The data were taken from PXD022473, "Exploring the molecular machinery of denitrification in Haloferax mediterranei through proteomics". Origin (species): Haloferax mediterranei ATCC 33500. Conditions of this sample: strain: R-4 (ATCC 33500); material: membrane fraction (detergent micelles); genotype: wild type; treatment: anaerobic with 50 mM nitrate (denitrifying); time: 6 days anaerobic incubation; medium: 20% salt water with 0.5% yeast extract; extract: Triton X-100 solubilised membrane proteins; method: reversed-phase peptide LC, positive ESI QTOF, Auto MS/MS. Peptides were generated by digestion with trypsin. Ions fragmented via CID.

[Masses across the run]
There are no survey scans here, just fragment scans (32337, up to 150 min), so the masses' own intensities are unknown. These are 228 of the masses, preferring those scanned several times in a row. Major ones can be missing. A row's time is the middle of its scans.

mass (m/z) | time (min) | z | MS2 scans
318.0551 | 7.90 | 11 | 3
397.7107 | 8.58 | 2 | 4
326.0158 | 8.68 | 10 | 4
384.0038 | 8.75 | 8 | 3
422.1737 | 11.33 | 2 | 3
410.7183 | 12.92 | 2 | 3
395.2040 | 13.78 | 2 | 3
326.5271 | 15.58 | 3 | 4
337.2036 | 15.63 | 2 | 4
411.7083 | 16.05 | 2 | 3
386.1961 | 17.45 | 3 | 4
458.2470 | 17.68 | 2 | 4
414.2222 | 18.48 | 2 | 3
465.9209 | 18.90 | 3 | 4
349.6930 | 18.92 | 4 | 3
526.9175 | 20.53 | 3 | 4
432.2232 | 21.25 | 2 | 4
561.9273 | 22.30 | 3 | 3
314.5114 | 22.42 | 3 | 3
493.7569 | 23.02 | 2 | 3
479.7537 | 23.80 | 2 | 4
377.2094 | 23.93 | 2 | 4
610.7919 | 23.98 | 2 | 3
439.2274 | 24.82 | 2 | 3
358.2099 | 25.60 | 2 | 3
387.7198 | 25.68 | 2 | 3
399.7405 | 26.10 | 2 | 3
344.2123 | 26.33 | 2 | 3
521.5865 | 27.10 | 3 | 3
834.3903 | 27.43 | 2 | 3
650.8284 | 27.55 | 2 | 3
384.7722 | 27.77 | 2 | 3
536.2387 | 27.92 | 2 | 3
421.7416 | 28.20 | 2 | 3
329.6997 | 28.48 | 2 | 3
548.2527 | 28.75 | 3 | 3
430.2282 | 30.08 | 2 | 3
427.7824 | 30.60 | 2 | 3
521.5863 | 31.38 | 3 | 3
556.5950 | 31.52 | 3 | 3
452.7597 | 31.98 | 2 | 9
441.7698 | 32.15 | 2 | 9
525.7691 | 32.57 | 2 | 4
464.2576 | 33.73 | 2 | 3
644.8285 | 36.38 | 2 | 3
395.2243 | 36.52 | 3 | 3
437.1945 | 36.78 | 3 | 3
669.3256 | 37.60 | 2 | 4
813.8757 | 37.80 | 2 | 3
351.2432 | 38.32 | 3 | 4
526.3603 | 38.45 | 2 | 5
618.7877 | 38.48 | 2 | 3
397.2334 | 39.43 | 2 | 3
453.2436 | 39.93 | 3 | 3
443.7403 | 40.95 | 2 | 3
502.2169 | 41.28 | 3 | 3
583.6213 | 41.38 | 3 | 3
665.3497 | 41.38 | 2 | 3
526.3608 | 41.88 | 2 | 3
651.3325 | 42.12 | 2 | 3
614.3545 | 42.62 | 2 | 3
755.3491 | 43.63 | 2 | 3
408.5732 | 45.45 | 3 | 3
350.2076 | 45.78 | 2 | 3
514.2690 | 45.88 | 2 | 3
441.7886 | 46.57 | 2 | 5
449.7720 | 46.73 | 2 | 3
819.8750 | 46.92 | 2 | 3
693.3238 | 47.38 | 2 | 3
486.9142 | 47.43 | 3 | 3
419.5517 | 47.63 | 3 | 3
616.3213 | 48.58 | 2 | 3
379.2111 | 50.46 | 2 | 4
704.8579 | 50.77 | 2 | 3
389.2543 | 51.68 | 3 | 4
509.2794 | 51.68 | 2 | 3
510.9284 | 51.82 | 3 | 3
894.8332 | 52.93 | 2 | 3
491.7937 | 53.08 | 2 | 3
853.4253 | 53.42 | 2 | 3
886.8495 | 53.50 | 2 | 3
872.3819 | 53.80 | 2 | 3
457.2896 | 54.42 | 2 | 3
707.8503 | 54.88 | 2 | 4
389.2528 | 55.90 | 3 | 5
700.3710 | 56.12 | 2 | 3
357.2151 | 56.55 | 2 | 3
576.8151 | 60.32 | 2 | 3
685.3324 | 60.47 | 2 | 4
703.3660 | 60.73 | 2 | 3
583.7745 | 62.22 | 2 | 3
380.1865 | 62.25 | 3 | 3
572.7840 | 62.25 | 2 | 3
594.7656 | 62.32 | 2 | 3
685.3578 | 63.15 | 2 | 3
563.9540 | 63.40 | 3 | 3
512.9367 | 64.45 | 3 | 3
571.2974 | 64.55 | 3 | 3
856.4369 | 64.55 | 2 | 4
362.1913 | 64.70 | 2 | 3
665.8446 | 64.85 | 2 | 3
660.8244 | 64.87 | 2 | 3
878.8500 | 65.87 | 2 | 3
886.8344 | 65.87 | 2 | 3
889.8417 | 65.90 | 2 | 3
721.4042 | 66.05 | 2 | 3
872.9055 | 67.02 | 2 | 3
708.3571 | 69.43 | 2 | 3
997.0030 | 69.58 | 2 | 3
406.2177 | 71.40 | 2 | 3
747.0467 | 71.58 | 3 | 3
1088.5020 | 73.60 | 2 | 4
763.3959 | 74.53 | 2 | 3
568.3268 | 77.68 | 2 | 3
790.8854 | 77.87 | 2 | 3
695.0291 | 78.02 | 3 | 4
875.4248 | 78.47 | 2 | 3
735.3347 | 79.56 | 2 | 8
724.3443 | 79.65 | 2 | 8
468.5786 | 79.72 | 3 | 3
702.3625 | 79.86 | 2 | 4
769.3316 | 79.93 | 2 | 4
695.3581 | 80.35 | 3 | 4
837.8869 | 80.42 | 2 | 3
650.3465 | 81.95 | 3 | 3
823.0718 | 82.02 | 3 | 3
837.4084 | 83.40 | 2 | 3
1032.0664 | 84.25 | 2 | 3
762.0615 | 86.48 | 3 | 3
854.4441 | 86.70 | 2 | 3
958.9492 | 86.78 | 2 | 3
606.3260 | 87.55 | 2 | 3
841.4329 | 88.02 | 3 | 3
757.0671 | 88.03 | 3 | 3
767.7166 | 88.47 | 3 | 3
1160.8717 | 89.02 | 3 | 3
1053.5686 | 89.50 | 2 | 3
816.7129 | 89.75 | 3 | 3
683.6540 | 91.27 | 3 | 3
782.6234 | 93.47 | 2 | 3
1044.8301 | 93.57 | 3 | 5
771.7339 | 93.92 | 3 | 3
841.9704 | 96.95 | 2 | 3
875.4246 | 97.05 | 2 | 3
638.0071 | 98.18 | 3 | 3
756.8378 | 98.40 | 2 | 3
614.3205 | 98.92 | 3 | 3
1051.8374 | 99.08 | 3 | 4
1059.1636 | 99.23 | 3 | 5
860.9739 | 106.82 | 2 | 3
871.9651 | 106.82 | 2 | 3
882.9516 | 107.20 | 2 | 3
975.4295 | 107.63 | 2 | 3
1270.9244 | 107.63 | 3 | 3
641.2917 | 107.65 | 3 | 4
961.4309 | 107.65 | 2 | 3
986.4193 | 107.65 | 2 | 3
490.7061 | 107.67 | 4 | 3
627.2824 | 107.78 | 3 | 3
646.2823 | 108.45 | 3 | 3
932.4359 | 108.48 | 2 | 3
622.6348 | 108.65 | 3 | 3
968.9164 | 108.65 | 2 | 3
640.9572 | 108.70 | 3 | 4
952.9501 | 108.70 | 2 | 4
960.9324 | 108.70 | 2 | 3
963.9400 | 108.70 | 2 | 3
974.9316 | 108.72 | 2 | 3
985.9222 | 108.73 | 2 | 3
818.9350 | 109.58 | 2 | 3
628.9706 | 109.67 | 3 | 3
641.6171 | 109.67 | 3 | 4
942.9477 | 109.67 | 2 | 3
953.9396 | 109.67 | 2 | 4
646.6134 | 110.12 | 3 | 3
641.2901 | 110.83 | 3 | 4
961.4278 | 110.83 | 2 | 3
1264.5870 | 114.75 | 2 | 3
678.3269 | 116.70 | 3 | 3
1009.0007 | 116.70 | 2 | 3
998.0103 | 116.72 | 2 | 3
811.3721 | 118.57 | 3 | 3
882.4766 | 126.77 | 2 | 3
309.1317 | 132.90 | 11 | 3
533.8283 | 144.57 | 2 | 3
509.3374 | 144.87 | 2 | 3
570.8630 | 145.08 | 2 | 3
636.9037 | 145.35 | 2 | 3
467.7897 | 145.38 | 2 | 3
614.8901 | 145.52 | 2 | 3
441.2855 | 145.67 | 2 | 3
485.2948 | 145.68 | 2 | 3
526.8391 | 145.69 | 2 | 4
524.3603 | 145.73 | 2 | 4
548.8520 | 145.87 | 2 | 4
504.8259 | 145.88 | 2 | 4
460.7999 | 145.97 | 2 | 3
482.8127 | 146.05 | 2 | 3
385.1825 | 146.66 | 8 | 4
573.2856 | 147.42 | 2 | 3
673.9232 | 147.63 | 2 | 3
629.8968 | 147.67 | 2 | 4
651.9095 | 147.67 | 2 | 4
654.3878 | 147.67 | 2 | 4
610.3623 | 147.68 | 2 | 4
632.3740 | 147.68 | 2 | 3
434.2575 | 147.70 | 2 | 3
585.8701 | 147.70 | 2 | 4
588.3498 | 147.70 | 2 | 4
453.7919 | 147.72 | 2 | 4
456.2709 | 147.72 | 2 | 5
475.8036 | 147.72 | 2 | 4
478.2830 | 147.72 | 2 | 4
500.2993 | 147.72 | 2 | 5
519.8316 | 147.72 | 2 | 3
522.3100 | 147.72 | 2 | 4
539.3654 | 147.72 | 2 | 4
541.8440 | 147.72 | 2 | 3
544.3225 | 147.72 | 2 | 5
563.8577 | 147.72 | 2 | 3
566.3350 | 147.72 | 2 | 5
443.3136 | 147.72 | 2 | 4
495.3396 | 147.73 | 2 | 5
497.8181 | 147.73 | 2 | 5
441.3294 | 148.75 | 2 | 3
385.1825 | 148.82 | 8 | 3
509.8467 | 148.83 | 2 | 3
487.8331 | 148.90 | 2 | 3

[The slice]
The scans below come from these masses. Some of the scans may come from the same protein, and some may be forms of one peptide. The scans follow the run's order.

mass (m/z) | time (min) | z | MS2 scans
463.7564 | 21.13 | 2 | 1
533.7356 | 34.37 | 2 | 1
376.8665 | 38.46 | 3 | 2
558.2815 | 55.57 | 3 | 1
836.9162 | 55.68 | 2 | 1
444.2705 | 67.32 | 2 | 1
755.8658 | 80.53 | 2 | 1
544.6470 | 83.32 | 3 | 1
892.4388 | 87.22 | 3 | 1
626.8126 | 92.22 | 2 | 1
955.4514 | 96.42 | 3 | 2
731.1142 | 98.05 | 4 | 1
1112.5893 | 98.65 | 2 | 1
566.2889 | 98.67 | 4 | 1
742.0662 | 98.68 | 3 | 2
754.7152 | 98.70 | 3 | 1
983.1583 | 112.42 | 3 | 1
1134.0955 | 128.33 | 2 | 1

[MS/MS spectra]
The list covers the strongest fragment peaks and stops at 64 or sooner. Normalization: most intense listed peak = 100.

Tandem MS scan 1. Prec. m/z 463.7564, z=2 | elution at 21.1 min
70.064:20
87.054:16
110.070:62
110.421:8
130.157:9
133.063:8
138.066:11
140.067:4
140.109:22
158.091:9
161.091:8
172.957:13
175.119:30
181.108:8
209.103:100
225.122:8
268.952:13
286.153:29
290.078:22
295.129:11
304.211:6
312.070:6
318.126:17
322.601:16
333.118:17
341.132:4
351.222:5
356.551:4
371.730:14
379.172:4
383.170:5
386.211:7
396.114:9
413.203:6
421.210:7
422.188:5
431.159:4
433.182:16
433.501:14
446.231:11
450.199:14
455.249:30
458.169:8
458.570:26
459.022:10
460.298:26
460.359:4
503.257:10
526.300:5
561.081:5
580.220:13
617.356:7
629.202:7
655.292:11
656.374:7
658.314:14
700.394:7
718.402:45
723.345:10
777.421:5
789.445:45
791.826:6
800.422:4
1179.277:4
Putative peptide: HATSELLR
Chance of being right: 98%
Interpreted peaks: y_1 at 175.12 | y_5 at 617.36 | y_6 at 718.40 | y_7 at 789.45 | b_2 at 209.10 | y_1-NH3 at 158.09 | y_6-H2O at 700.39 | b_4-H2O at 379.17 | a_2 at 181.11 | p-NH3(2+) at 455.25 | H immonium at 110.07

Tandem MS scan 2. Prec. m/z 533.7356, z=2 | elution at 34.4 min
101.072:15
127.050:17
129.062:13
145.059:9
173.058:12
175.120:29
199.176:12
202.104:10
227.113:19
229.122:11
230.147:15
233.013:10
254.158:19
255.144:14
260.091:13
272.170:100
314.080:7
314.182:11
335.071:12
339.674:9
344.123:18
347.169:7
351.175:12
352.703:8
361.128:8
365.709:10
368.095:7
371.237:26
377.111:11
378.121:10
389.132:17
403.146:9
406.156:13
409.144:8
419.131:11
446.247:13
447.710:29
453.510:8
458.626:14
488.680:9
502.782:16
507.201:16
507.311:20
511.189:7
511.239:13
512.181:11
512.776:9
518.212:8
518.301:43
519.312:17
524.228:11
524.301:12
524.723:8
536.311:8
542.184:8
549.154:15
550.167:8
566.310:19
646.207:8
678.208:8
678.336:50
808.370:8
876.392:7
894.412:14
Putative peptide: GDSEC(cam)FVPR
Chance of being right: 99%
Interpreted peaks: y_1 at 175.12 | y_2 at 272.17 | y_3 at 371.24 | y_4 at 518.30 | y_5 at 678.34 | y_5(2+) at 339.67 | y_7 at 894.41 | y_7(2+) at 447.71 | b_2 at 173.06 | b_3 at 260.09 | b_4 at 389.13 | b_5 at 549.15 | y_2-NH3 at 255.14 | y_7-H2O at 876.39 | b_6-H2O at 678.21 | a_2 at 145.06 | p-H2O(2+) at 524.72 | int SEC(cam) at 377.11

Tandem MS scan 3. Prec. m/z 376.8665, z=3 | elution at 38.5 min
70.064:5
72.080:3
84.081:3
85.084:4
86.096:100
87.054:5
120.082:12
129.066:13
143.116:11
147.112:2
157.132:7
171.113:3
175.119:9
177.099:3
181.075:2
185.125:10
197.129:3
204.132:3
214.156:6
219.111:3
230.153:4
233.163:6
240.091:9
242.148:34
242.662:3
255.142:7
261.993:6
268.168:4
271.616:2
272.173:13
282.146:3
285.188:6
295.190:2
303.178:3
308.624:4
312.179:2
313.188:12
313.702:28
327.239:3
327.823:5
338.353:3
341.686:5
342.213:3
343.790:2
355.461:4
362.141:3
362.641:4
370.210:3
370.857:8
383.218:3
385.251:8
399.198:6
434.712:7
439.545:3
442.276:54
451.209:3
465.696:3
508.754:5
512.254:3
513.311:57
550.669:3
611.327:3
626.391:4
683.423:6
Putative peptide: LFADAVEAHR
Chance of being right: 99%
Interpreted peaks: y_1 at 175.12 | y_2 at 312.18 | y_3 at 383.22 | y_4 at 512.25 | y_5 at 611.33 | y_6(2+) at 341.69 | y_7(2+) at 399.20 | y_8(2+) at 434.71 | a_2 at 233.16 | p-H2O(3+) at 370.86 | V immonium at 72.08 | L/I immonium at 86.10 | F immonium at 120.08
Further peaks fit a co-eluting peptide: AGLAGIPR [z=2] - b_2 at 129.07 | b_3 at 242.15 | y_2 at 272.17 | b_4 at 313.19 | b_5 at 370.21 | y_4 at 442.28 | y_5 at 513.31 | y_7 at 683.42

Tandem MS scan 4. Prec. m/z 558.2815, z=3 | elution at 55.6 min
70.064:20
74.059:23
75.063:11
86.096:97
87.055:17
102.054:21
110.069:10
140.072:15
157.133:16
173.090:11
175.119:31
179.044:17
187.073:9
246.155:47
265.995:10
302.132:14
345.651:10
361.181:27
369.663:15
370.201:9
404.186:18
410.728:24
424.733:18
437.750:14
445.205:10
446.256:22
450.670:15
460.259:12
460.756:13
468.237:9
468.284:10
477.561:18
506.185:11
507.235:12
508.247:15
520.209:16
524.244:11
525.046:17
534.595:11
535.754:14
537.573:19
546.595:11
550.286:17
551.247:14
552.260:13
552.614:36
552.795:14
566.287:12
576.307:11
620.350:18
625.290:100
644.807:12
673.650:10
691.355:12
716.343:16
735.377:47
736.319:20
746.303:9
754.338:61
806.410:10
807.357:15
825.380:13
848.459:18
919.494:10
Putative peptide: AIDHALNLAETYDAR
Chance of being right: 99%
Interpreted peaks: y_1 at 175.12 | y_2 at 246.16 | y_3 at 361.18 | y_4 at 524.24 | y_5 at 625.29 | y_6 at 754.34 | y_7 at 825.38 | b_5 at 508.25 | b_7 at 735.38 | b_8 at 848.46 | b_8(2+) at 424.73 | b_9 at 919.49 | b_9(2+) at 460.26 | y_6-H2O at 736.32 | y_7-H2O at 807.36 | y_7-H2O(2+) at 404.19 | b_11-H2O(2+) at 566.29 | a_2 at 157.13 | int AET at 302.13 | T immonium at 74.06 | L/I immonium at 86.10 | N immonium at 87.06 | E immonium at 102.05 | H immonium at 110.07

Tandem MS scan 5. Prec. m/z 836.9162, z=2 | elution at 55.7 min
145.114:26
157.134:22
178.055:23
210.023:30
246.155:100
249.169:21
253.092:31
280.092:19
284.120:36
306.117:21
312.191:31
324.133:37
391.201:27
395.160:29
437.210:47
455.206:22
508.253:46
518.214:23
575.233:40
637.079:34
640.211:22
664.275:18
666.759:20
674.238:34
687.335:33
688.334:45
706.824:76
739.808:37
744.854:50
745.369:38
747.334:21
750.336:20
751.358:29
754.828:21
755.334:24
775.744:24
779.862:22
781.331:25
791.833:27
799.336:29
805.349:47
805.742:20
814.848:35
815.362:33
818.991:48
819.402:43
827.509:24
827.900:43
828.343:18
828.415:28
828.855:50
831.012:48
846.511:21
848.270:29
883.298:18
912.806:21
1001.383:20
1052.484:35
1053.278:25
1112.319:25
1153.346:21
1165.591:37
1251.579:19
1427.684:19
Putative peptide: AIDHALNLAETYDAR
Chance of being right: 90%
Interpreted peaks: y_2 at 246.16 | y_9 at 1052.48 | y_10 at 1165.59 | y_12(2+) at 687.34 | y_13(2+) at 744.85 | b_4 at 437.21 | b_5 at 508.25 | b_13 at 1427.68 | a_2 at 157.13 | p-H2O(2+) at 827.90 | p-NH3(2+) at 828.42

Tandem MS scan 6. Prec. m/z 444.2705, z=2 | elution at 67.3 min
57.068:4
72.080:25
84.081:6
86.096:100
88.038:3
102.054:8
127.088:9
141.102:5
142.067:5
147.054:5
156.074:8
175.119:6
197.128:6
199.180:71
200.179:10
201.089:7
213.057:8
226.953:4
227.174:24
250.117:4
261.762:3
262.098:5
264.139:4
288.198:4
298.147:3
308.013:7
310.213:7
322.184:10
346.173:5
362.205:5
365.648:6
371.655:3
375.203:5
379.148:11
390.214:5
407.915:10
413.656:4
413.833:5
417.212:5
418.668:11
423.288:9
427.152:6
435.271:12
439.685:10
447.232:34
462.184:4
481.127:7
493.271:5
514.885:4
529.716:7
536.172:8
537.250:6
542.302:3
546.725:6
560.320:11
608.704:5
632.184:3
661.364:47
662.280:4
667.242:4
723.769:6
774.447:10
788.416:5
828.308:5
Putative peptide: LLTIGGWK
Chance of being right: 99%
Interpreted peaks: y_3 at 390.21 | y_4 at 447.23 | y_5 at 560.32 | y_6 at 661.36 | y_7 at 774.45 | b_2 at 227.17 | y_6-H2O(2+) at 322.18 | b_3-H2O at 310.21 | a_2 at 199.18 | K-NH3 immonium at 84.08 | L/I immonium at 86.10

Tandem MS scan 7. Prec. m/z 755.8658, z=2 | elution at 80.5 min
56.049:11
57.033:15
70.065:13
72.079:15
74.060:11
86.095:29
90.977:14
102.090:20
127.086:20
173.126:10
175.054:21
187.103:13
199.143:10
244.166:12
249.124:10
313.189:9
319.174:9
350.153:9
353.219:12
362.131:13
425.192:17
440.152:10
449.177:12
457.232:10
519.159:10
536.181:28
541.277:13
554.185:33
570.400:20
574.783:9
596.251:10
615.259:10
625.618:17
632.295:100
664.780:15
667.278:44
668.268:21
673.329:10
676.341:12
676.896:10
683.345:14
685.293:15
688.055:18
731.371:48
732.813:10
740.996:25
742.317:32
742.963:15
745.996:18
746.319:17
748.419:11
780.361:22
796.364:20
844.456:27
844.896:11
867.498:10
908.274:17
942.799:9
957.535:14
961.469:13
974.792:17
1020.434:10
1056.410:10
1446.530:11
Putative peptide: (carb)-MYSEILVPTDGSR
Chance of being right: 90%
Interpreted peaks: y_3 at 319.17 | y_6 at 632.30 | y_7 at 731.37 | y_8 at 844.46 | y_9 at 957.54 | b_1 at 175.05 | b_5 at 667.28 | b_6 at 780.36 | b_4-H2O at 536.18 | P immonium at 70.07 | V immonium at 72.08 | T immonium at 74.06 | L/I immonium at 86.10

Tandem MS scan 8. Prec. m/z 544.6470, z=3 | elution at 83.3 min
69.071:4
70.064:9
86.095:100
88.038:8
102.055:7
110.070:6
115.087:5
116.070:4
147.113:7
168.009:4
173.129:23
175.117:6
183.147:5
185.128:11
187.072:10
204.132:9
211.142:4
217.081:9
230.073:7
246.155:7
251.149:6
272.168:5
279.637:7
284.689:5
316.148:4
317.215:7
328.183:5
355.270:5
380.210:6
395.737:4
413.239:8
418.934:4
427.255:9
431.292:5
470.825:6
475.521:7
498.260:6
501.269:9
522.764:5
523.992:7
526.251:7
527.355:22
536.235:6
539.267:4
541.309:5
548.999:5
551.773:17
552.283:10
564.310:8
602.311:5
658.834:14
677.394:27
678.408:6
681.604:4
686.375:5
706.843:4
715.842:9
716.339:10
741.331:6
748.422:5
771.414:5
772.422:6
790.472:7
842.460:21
Putative peptide: LHALELIADEPIIGK
Chance of being right: 90%
Interpreted peaks: y_1 at 147.11 | y_2 at 204.13 | y_3 at 317.22 | y_5 at 527.36 | y_7 at 771.41 | y_8 at 842.46 | b_2 at 251.15 | b_5 at 564.31 | b_6 at 677.39 | b_7 at 790.47 | b_7(2+) at 395.74 | int PI-CO at 183.15 | int AL at 185.13 | int PI at 211.14 | int LIAD at 413.24 | int ALEL at 427.26 | P immonium at 70.06 | L/I immonium at 86.10 | D immonium at 88.04 | E immonium at 102.06 | H immonium at 110.07

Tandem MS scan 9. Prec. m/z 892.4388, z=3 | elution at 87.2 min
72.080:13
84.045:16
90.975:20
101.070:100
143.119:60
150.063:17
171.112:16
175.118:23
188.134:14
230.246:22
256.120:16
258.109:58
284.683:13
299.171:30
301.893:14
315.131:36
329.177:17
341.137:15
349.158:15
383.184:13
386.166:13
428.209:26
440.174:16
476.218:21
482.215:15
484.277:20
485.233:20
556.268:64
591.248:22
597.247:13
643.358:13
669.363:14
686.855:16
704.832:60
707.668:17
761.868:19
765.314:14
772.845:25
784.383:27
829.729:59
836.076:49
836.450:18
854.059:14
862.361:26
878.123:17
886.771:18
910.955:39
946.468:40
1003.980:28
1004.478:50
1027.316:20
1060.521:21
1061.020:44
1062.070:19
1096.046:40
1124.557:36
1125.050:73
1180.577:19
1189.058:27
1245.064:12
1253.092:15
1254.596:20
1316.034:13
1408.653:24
Putative peptide: AVQEGAIDAGLEIPHNDAVLADWDR
Chance of being right: 99%
Interpreted peaks: y_1 at 175.12 | y_3 at 476.22 | y_4 at 591.25 | y_9 at 1060.52 | y_12 at 1408.65 | y_12(2+) at 704.83 | y_16(2+) at 910.96 | y_17(2+) at 946.47 | y_18(2+) at 1003.98 | y_20(2+) at 1096.05 | y_21(2+) at 1124.56 | y_22(2+) at 1189.06 | y_23(2+) at 1253.09 | b_2 at 171.11 | b_3 at 299.17 | b_4 at 428.21 | b_5 at 485.23 | b_6 at 556.27 | b_7 at 669.36 | b_8 at 784.38 | y_22-NH3(2+) at 1180.58 | a_2 at 143.12 | p-NH3(3+) at 886.77 | int QE at 258.11 | int QEG at 315.13 | int PHN at 349.16 | int QEGA at 386.17 | V immonium at 72.08 | E-H2O immonium at 84.05 | Q immonium at 101.07 | y_18(2+)+i at 1004.48 | y_21(2+)+i at 1125.05

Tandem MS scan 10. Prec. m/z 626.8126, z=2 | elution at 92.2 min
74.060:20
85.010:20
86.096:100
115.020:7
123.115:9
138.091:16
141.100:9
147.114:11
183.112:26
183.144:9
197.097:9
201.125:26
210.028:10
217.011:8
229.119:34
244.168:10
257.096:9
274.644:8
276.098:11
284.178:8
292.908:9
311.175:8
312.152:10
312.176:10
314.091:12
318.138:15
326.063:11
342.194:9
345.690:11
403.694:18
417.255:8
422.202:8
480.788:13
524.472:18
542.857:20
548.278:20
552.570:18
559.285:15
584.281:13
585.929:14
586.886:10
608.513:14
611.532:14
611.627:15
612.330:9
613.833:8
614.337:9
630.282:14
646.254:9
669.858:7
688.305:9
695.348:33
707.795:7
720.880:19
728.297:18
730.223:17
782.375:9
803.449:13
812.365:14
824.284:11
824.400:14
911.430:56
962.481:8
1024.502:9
Putative peptide: DLLSEFPEFR
Chance of being right: 99%
Interpreted peaks: y_4 at 548.28 | y_5 at 695.35 | y_6 at 824.40 | y_7 at 911.43 | y_8 at 1024.50 | b_2 at 229.12 | y_6-H2O(2+) at 403.69 | a_2 at 201.13 | L/I immonium at 86.10

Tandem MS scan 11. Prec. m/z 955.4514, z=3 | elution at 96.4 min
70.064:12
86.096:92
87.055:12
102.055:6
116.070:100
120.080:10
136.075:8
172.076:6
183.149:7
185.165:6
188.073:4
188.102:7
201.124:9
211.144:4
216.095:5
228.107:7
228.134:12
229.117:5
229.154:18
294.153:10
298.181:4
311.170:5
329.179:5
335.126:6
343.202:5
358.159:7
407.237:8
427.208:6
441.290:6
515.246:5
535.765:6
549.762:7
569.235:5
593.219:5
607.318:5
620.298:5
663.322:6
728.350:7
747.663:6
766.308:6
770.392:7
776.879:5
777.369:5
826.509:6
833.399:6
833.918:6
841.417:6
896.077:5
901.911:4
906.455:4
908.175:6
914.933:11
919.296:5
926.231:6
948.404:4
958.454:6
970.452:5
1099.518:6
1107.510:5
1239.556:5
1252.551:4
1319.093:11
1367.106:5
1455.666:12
Putative peptide: GVHIAEYAEQLDEPLYSGDFDATNLP
Chance of being right: 99%
Interpreted peaks: y_1 at 116.07 | y_2 at 229.15 | y_3 at 343.20 | y_7 at 777.37 | b_3 at 294.15 | b_4 at 407.24 | b_6 at 607.32 | b_7 at 770.39 | b_8 at 841.42 | b_9 at 970.45 | b_10(2+) at 549.76 | b_13 at 1455.67 | b_13(2+) at 728.35 | b_14(2+) at 776.88 | b_15(2+) at 833.40 | b_16(2+) at 914.93 | b_17(2+) at 958.45 | y_2-H2O at 211.14 | b_23-H2O(2+) at 1252.55 | int TN-CO at 188.10 | int LD-CO at 201.12 | int TN at 216.10 | int NL at 228.13 | int LD at 229.12 | int TNL-H2O at 311.17 | int TNL at 329.18 | int LDE at 358.16 | P immonium at 70.06 | L/I immonium at 86.10 | N immonium at 87.06 | E immonium at 102.06 | F immonium at 120.08 | Y immonium at 136.08

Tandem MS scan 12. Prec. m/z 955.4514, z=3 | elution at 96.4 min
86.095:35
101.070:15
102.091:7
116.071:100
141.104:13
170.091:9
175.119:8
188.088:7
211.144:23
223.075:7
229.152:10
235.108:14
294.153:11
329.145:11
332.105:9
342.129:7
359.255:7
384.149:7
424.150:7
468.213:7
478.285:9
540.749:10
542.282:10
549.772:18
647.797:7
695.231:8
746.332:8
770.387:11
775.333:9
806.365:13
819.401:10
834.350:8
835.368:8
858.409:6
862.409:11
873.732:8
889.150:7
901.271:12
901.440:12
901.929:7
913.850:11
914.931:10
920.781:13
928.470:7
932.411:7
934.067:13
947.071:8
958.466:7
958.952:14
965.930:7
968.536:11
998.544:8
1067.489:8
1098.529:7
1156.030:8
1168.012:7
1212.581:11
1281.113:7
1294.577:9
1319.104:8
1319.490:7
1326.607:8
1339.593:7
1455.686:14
The same precursor as scan 11 and at about the same time. The peaks in common include scan 11's b_3, b_7, b_10(2+), b_13, b_16(2+), b_17(2+), y_1 and y_2.
Putative peptide: GVHIAEYAEQLDEPLYSGDFDATNLP
Chance of being right: 90%
Interpreted peaks: y_1 at 116.07 | y_2 at 229.15 | b_3 at 294.15 | b_5 at 478.29 | b_7 at 770.39 | b_10 at 1098.53 | b_10(2+) at 549.77 | b_12 at 1326.61 | b_13 at 1455.69 | b_16(2+) at 914.93 | b_17(2+) at 958.47 | y_2-H2O at 211.14 | y_9-NH3 at 932.41 | y_12-H2O at 1294.58 | b_10-H2O(2+) at 540.75 | int AEQ at 329.15 | int DEP at 342.13 | L/I immonium at 86.10 | Q immonium at 101.07

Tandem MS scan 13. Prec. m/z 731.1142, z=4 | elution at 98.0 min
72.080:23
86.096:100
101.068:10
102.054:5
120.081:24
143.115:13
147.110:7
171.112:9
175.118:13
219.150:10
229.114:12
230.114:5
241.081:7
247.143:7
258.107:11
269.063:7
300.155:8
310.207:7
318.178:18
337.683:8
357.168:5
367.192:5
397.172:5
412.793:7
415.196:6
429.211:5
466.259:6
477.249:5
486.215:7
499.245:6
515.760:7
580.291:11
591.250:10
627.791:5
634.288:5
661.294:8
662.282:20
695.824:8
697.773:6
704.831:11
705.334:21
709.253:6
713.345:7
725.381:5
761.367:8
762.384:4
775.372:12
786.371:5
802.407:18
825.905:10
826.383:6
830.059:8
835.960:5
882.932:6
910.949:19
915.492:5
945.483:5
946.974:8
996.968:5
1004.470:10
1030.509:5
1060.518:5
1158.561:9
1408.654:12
Against scan 9, the neutral mass is about 246.13 Da heavier. The peaks in common include that scan's y_1, y_4, y_9, y_12, y_12(2+) and y_16(2+). Moved by the same mass: that scan's b_6 to 802.41 (b_8 here), b_7 to 915.49 (b_9 here), b_8 to 1030.51 (b_10 here).
Putative peptide: VFAVQEGAIDAGLEIPHNDAVLADWDR
Chance of being right: 99%
Interpreted peaks: y_1 at 175.12 | y_4 at 591.25 | y_5 at 662.28 | y_6 at 775.37 | y_8 at 945.48 | y_9 at 1060.52 | y_12 at 1408.65 | y_12(2+) at 704.83 | y_13(2+) at 761.37 | y_14(2+) at 825.91 | y_16(2+) at 910.95 | b_2 at 247.14 | b_3 at 318.18 | b_8 at 802.41 | b_9 at 915.49 | b_10 at 1030.51 | b_12 at 1158.56 | y_7-NH3(2+) at 429.21 | y_12-H2O(2+) at 695.82 | a_2 at 219.15 | int AV at 171.11 | int QE-CO at 230.11 | int QE at 258.11 | int AID at 300.16 | int PHNDAV at 634.29 | V immonium at 72.08 | L/I immonium at 86.10 | E immonium at 102.05 | F immonium at 120.08

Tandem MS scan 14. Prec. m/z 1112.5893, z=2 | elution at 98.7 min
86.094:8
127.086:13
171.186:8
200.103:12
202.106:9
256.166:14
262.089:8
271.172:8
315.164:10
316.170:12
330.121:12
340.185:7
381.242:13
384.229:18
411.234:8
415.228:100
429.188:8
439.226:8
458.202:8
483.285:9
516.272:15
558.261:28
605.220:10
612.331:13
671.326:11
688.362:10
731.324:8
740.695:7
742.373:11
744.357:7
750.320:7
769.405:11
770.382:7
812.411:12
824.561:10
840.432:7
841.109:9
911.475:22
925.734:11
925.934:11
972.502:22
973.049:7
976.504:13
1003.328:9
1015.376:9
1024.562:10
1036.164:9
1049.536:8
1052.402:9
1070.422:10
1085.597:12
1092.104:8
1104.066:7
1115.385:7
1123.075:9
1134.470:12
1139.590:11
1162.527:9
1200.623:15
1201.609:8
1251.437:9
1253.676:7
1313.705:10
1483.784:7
Putative peptide: ALAAGVEEAVLDIGLNTATPGNK
Chance of being right: 90%
Interpreted peaks: y_4 at 415.23 | y_5 at 516.27 | y_7 at 688.36 | y_10 at 972.50 | y_11 at 1085.60 | y_12 at 1200.62 | y_13 at 1313.71 | y_15 at 1483.78 | b_3 at 256.17 | b_5 at 384.23 | b_6 at 483.29 | b_7 at 612.33 | b_9 at 812.41 | b_10 at 911.48 | b_11 at 1024.56 | b_12 at 1139.59 | y_7-NH3 at 671.33 | y_20-NH3(2+) at 976.50 | p-NH3(2+) at 1104.07 | int AAG at 200.10 | L/I immonium at 86.09

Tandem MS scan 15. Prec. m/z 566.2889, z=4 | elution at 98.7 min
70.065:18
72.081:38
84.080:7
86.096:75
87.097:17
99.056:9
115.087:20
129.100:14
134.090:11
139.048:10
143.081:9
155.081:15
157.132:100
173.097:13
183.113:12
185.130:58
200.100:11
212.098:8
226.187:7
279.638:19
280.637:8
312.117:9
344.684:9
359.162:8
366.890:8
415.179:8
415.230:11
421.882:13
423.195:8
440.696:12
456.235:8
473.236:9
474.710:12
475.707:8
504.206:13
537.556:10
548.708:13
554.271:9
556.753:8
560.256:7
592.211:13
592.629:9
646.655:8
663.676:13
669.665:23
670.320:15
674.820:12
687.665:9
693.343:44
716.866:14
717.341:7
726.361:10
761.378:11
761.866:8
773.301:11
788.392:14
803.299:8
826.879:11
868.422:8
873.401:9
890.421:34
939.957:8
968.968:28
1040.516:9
Putative peptide: no peptide assigned

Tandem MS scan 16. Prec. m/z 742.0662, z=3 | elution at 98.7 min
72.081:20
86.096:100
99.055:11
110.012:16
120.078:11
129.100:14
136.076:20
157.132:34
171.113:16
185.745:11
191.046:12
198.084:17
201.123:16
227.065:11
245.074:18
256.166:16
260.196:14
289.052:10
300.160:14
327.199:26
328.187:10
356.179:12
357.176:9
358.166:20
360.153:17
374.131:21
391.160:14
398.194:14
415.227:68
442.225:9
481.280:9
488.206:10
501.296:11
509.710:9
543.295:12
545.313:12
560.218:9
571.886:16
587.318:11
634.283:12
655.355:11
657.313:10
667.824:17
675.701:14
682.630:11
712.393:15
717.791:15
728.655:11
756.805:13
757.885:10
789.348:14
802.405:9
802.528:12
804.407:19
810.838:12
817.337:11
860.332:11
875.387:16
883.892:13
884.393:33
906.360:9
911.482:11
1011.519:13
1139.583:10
Same neutral mass as scan 14, at another charge and at about the same time. The peaks in common include scan 14's b_3, b_10, b_12 and y_4.
Putative peptide: ALAAGVEEAVLDIGLNTATPGNK
Chance of being right: 90%
Interpreted peaks: y_4 at 415.23 | y_6 at 587.32 | y_8 at 802.41 | y_11(2+) at 543.30 | b_3 at 256.17 | b_4 at 327.20 | b_10 at 911.48 | b_12 at 1139.58 | y_21-H2O(2+) at 1011.52 | a_2 at 157.13 | int VLD at 328.19 | int AGVE at 357.18 | V immonium at 72.08 | L/I immonium at 86.10

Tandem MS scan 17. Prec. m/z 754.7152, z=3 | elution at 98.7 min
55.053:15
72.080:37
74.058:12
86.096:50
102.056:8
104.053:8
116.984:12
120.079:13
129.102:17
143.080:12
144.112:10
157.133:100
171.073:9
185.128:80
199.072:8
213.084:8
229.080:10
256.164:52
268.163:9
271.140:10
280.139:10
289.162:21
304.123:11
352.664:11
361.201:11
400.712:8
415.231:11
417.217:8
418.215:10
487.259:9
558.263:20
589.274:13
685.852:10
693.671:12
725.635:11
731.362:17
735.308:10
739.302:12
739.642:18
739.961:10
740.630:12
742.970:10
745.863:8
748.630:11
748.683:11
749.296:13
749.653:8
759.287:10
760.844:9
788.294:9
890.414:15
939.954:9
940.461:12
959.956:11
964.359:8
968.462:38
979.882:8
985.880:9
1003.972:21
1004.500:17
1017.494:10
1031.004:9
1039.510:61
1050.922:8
Putative peptide: none found

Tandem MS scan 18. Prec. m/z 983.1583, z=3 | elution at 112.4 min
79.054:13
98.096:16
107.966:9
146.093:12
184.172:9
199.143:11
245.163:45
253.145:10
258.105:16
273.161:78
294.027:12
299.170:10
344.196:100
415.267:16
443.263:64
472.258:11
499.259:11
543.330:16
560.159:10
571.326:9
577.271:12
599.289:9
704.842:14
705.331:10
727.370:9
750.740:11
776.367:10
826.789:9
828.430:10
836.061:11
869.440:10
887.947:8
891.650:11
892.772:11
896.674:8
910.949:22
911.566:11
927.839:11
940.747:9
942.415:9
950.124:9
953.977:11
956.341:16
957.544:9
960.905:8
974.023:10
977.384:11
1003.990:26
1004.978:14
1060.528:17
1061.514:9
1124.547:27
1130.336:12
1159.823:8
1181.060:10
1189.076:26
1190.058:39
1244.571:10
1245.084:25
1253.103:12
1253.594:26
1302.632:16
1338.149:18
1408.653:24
Putative peptide: (+26)-VFAVQEGAIDAGLEIPHNDAVLADWDR
Chance of being right: 40%
Interpreted peaks: y_12 at 1408.65 | y_12(2+) at 704.84 | y_16(2+) at 910.95 | y_18(2+) at 1003.99 | y_19(2+) at 1060.53 | y_21(2+) at 1124.55 | y_22(2+) at 1189.08 | y_23(2+) at 1253.10 | y_24(2+) at 1302.63 | y_25(2+) at 1338.15 | b_2 at 273.16 | b_3 at 344.20 | b_4 at 443.26 | b_5 at 571.33 | b_8 at 828.43 | y_23-NH3(2+) at 1244.57 | a_1 at 98.10 | a_2 at 245.16 | a_4 at 415.27 | a_5 at 543.33 | int AVQ at 299.17 | y_23(2+)+i at 1253.59

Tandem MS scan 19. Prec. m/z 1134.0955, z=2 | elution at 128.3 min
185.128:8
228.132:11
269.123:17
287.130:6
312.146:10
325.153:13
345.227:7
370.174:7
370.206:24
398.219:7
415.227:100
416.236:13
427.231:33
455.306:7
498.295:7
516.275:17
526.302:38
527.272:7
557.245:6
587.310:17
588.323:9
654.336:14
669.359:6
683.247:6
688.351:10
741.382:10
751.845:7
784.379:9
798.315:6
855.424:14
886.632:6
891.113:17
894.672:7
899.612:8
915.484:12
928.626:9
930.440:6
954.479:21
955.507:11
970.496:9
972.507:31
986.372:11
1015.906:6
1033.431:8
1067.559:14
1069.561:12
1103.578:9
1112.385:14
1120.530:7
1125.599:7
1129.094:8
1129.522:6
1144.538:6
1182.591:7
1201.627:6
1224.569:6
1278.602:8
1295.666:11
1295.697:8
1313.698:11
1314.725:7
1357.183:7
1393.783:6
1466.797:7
Compared with scan 16, the neutral mass is about 43.00 Da heavier. Shared peaks include that scan's y_4 and y_6. Shifted by that mass: that scan's b_4 to 370.21, b_10 to 954.48, b_12 to 1182.59.
Putative peptide: (carb)-ALAAGVEEAVLDIGLNTATPGNK
Chance of being right: 90%
Interpreted peaks: y_4 at 415.23 | y_5 at 516.28 | y_6 at 587.31 | y_7 at 688.35 | y_9 at 915.48 | y_10 at 972.51 | y_13 at 1313.70 | b_2 at 228.13 | b_4 at 370.21 | b_5 at 427.23 | b_6 at 526.30 | b_8 at 784.38 | b_9 at 855.42 | b_10 at 954.48 | b_11 at 1067.56 | b_12 at 1182.59 | b_13 at 1295.67 | y_13-H2O at 1295.70 | int LA at 185.13 | int PGN at 269.12

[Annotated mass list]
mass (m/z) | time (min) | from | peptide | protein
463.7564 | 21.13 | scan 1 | HATSELLR | Uncharacterized protein (I3RAI2)
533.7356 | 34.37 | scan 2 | GDSEC(cam)FVPR | Uncharacterized protein (I3RAI2)
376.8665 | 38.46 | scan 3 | LFADAVEAHR | DUF7975 domain-containing protein (I3R7I5)
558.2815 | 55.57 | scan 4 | AIDHALNLAETYDAR | uspA
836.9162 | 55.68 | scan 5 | AIDHALNLAETYDAR | uspA
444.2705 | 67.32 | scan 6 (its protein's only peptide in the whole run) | LLTIGGWK | Permease (I3R9Y3) (rests on one peptide)
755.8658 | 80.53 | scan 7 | (carb)-MYSEILVPTDGSR | uspA
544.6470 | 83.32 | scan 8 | LHALELIADEPIIGK | Uncharacterized protein (I3RAI2)
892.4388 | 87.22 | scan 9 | AVQEGAIDAGLEIPHNDAVLADWDR | rpl18
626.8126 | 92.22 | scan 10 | DLLSEFPEFR | DUF7975 domain-containing protein (I3R7I5)
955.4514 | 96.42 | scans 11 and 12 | GVHIAEYAEQLDEPLYSGDFDATNLP | rpl18
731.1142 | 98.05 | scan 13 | VFAVQEGAIDAGLEIPHNDAVLADWDR | rpl18
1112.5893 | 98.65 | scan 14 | ALAAGVEEAVLDIGLNTATPGNK | rpl18
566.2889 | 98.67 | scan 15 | unknown | -
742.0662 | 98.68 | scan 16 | ALAAGVEEAVLDIGLNTATPGNK | rpl18
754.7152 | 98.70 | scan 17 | unknown | -
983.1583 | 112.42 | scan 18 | (+26)-VFAVQEGAIDAGLEIPHNDAVLADWDR (only a guess) | rpl18, if the peptide is right
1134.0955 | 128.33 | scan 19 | (carb)-ALAAGVEEAVLDIGLNTATPGNK | rpl18

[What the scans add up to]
- Scans 1, 2 and 8: 3 peptides of Uncharacterized protein (HFX_6118, I3RAI2). These scans cover residues 27-41, 120-128 and 147-154 of its 190 residues.
- Scans 3 and 10: 2 peptides of DUF7975 domain-containing protein (HFX_2513, I3R7I5). These scans cover residues 15-24 and 71-80 of its 131 residues.
- Scans 4, 5 and 7: 2 peptides of Universal stress protein (uspA, I3R4U2). These scans cover residues 1-13 and 18-32 of its 162 residues.
- Scans 9, 11, 12, 13, 14, 16 and 19: 4 peptides of Large ribosomal subunit protein uL18 (rpl18, P50561). These scans cover residues 93-142 and 145-170 of its 184 residues. Scan 18 may belong here too.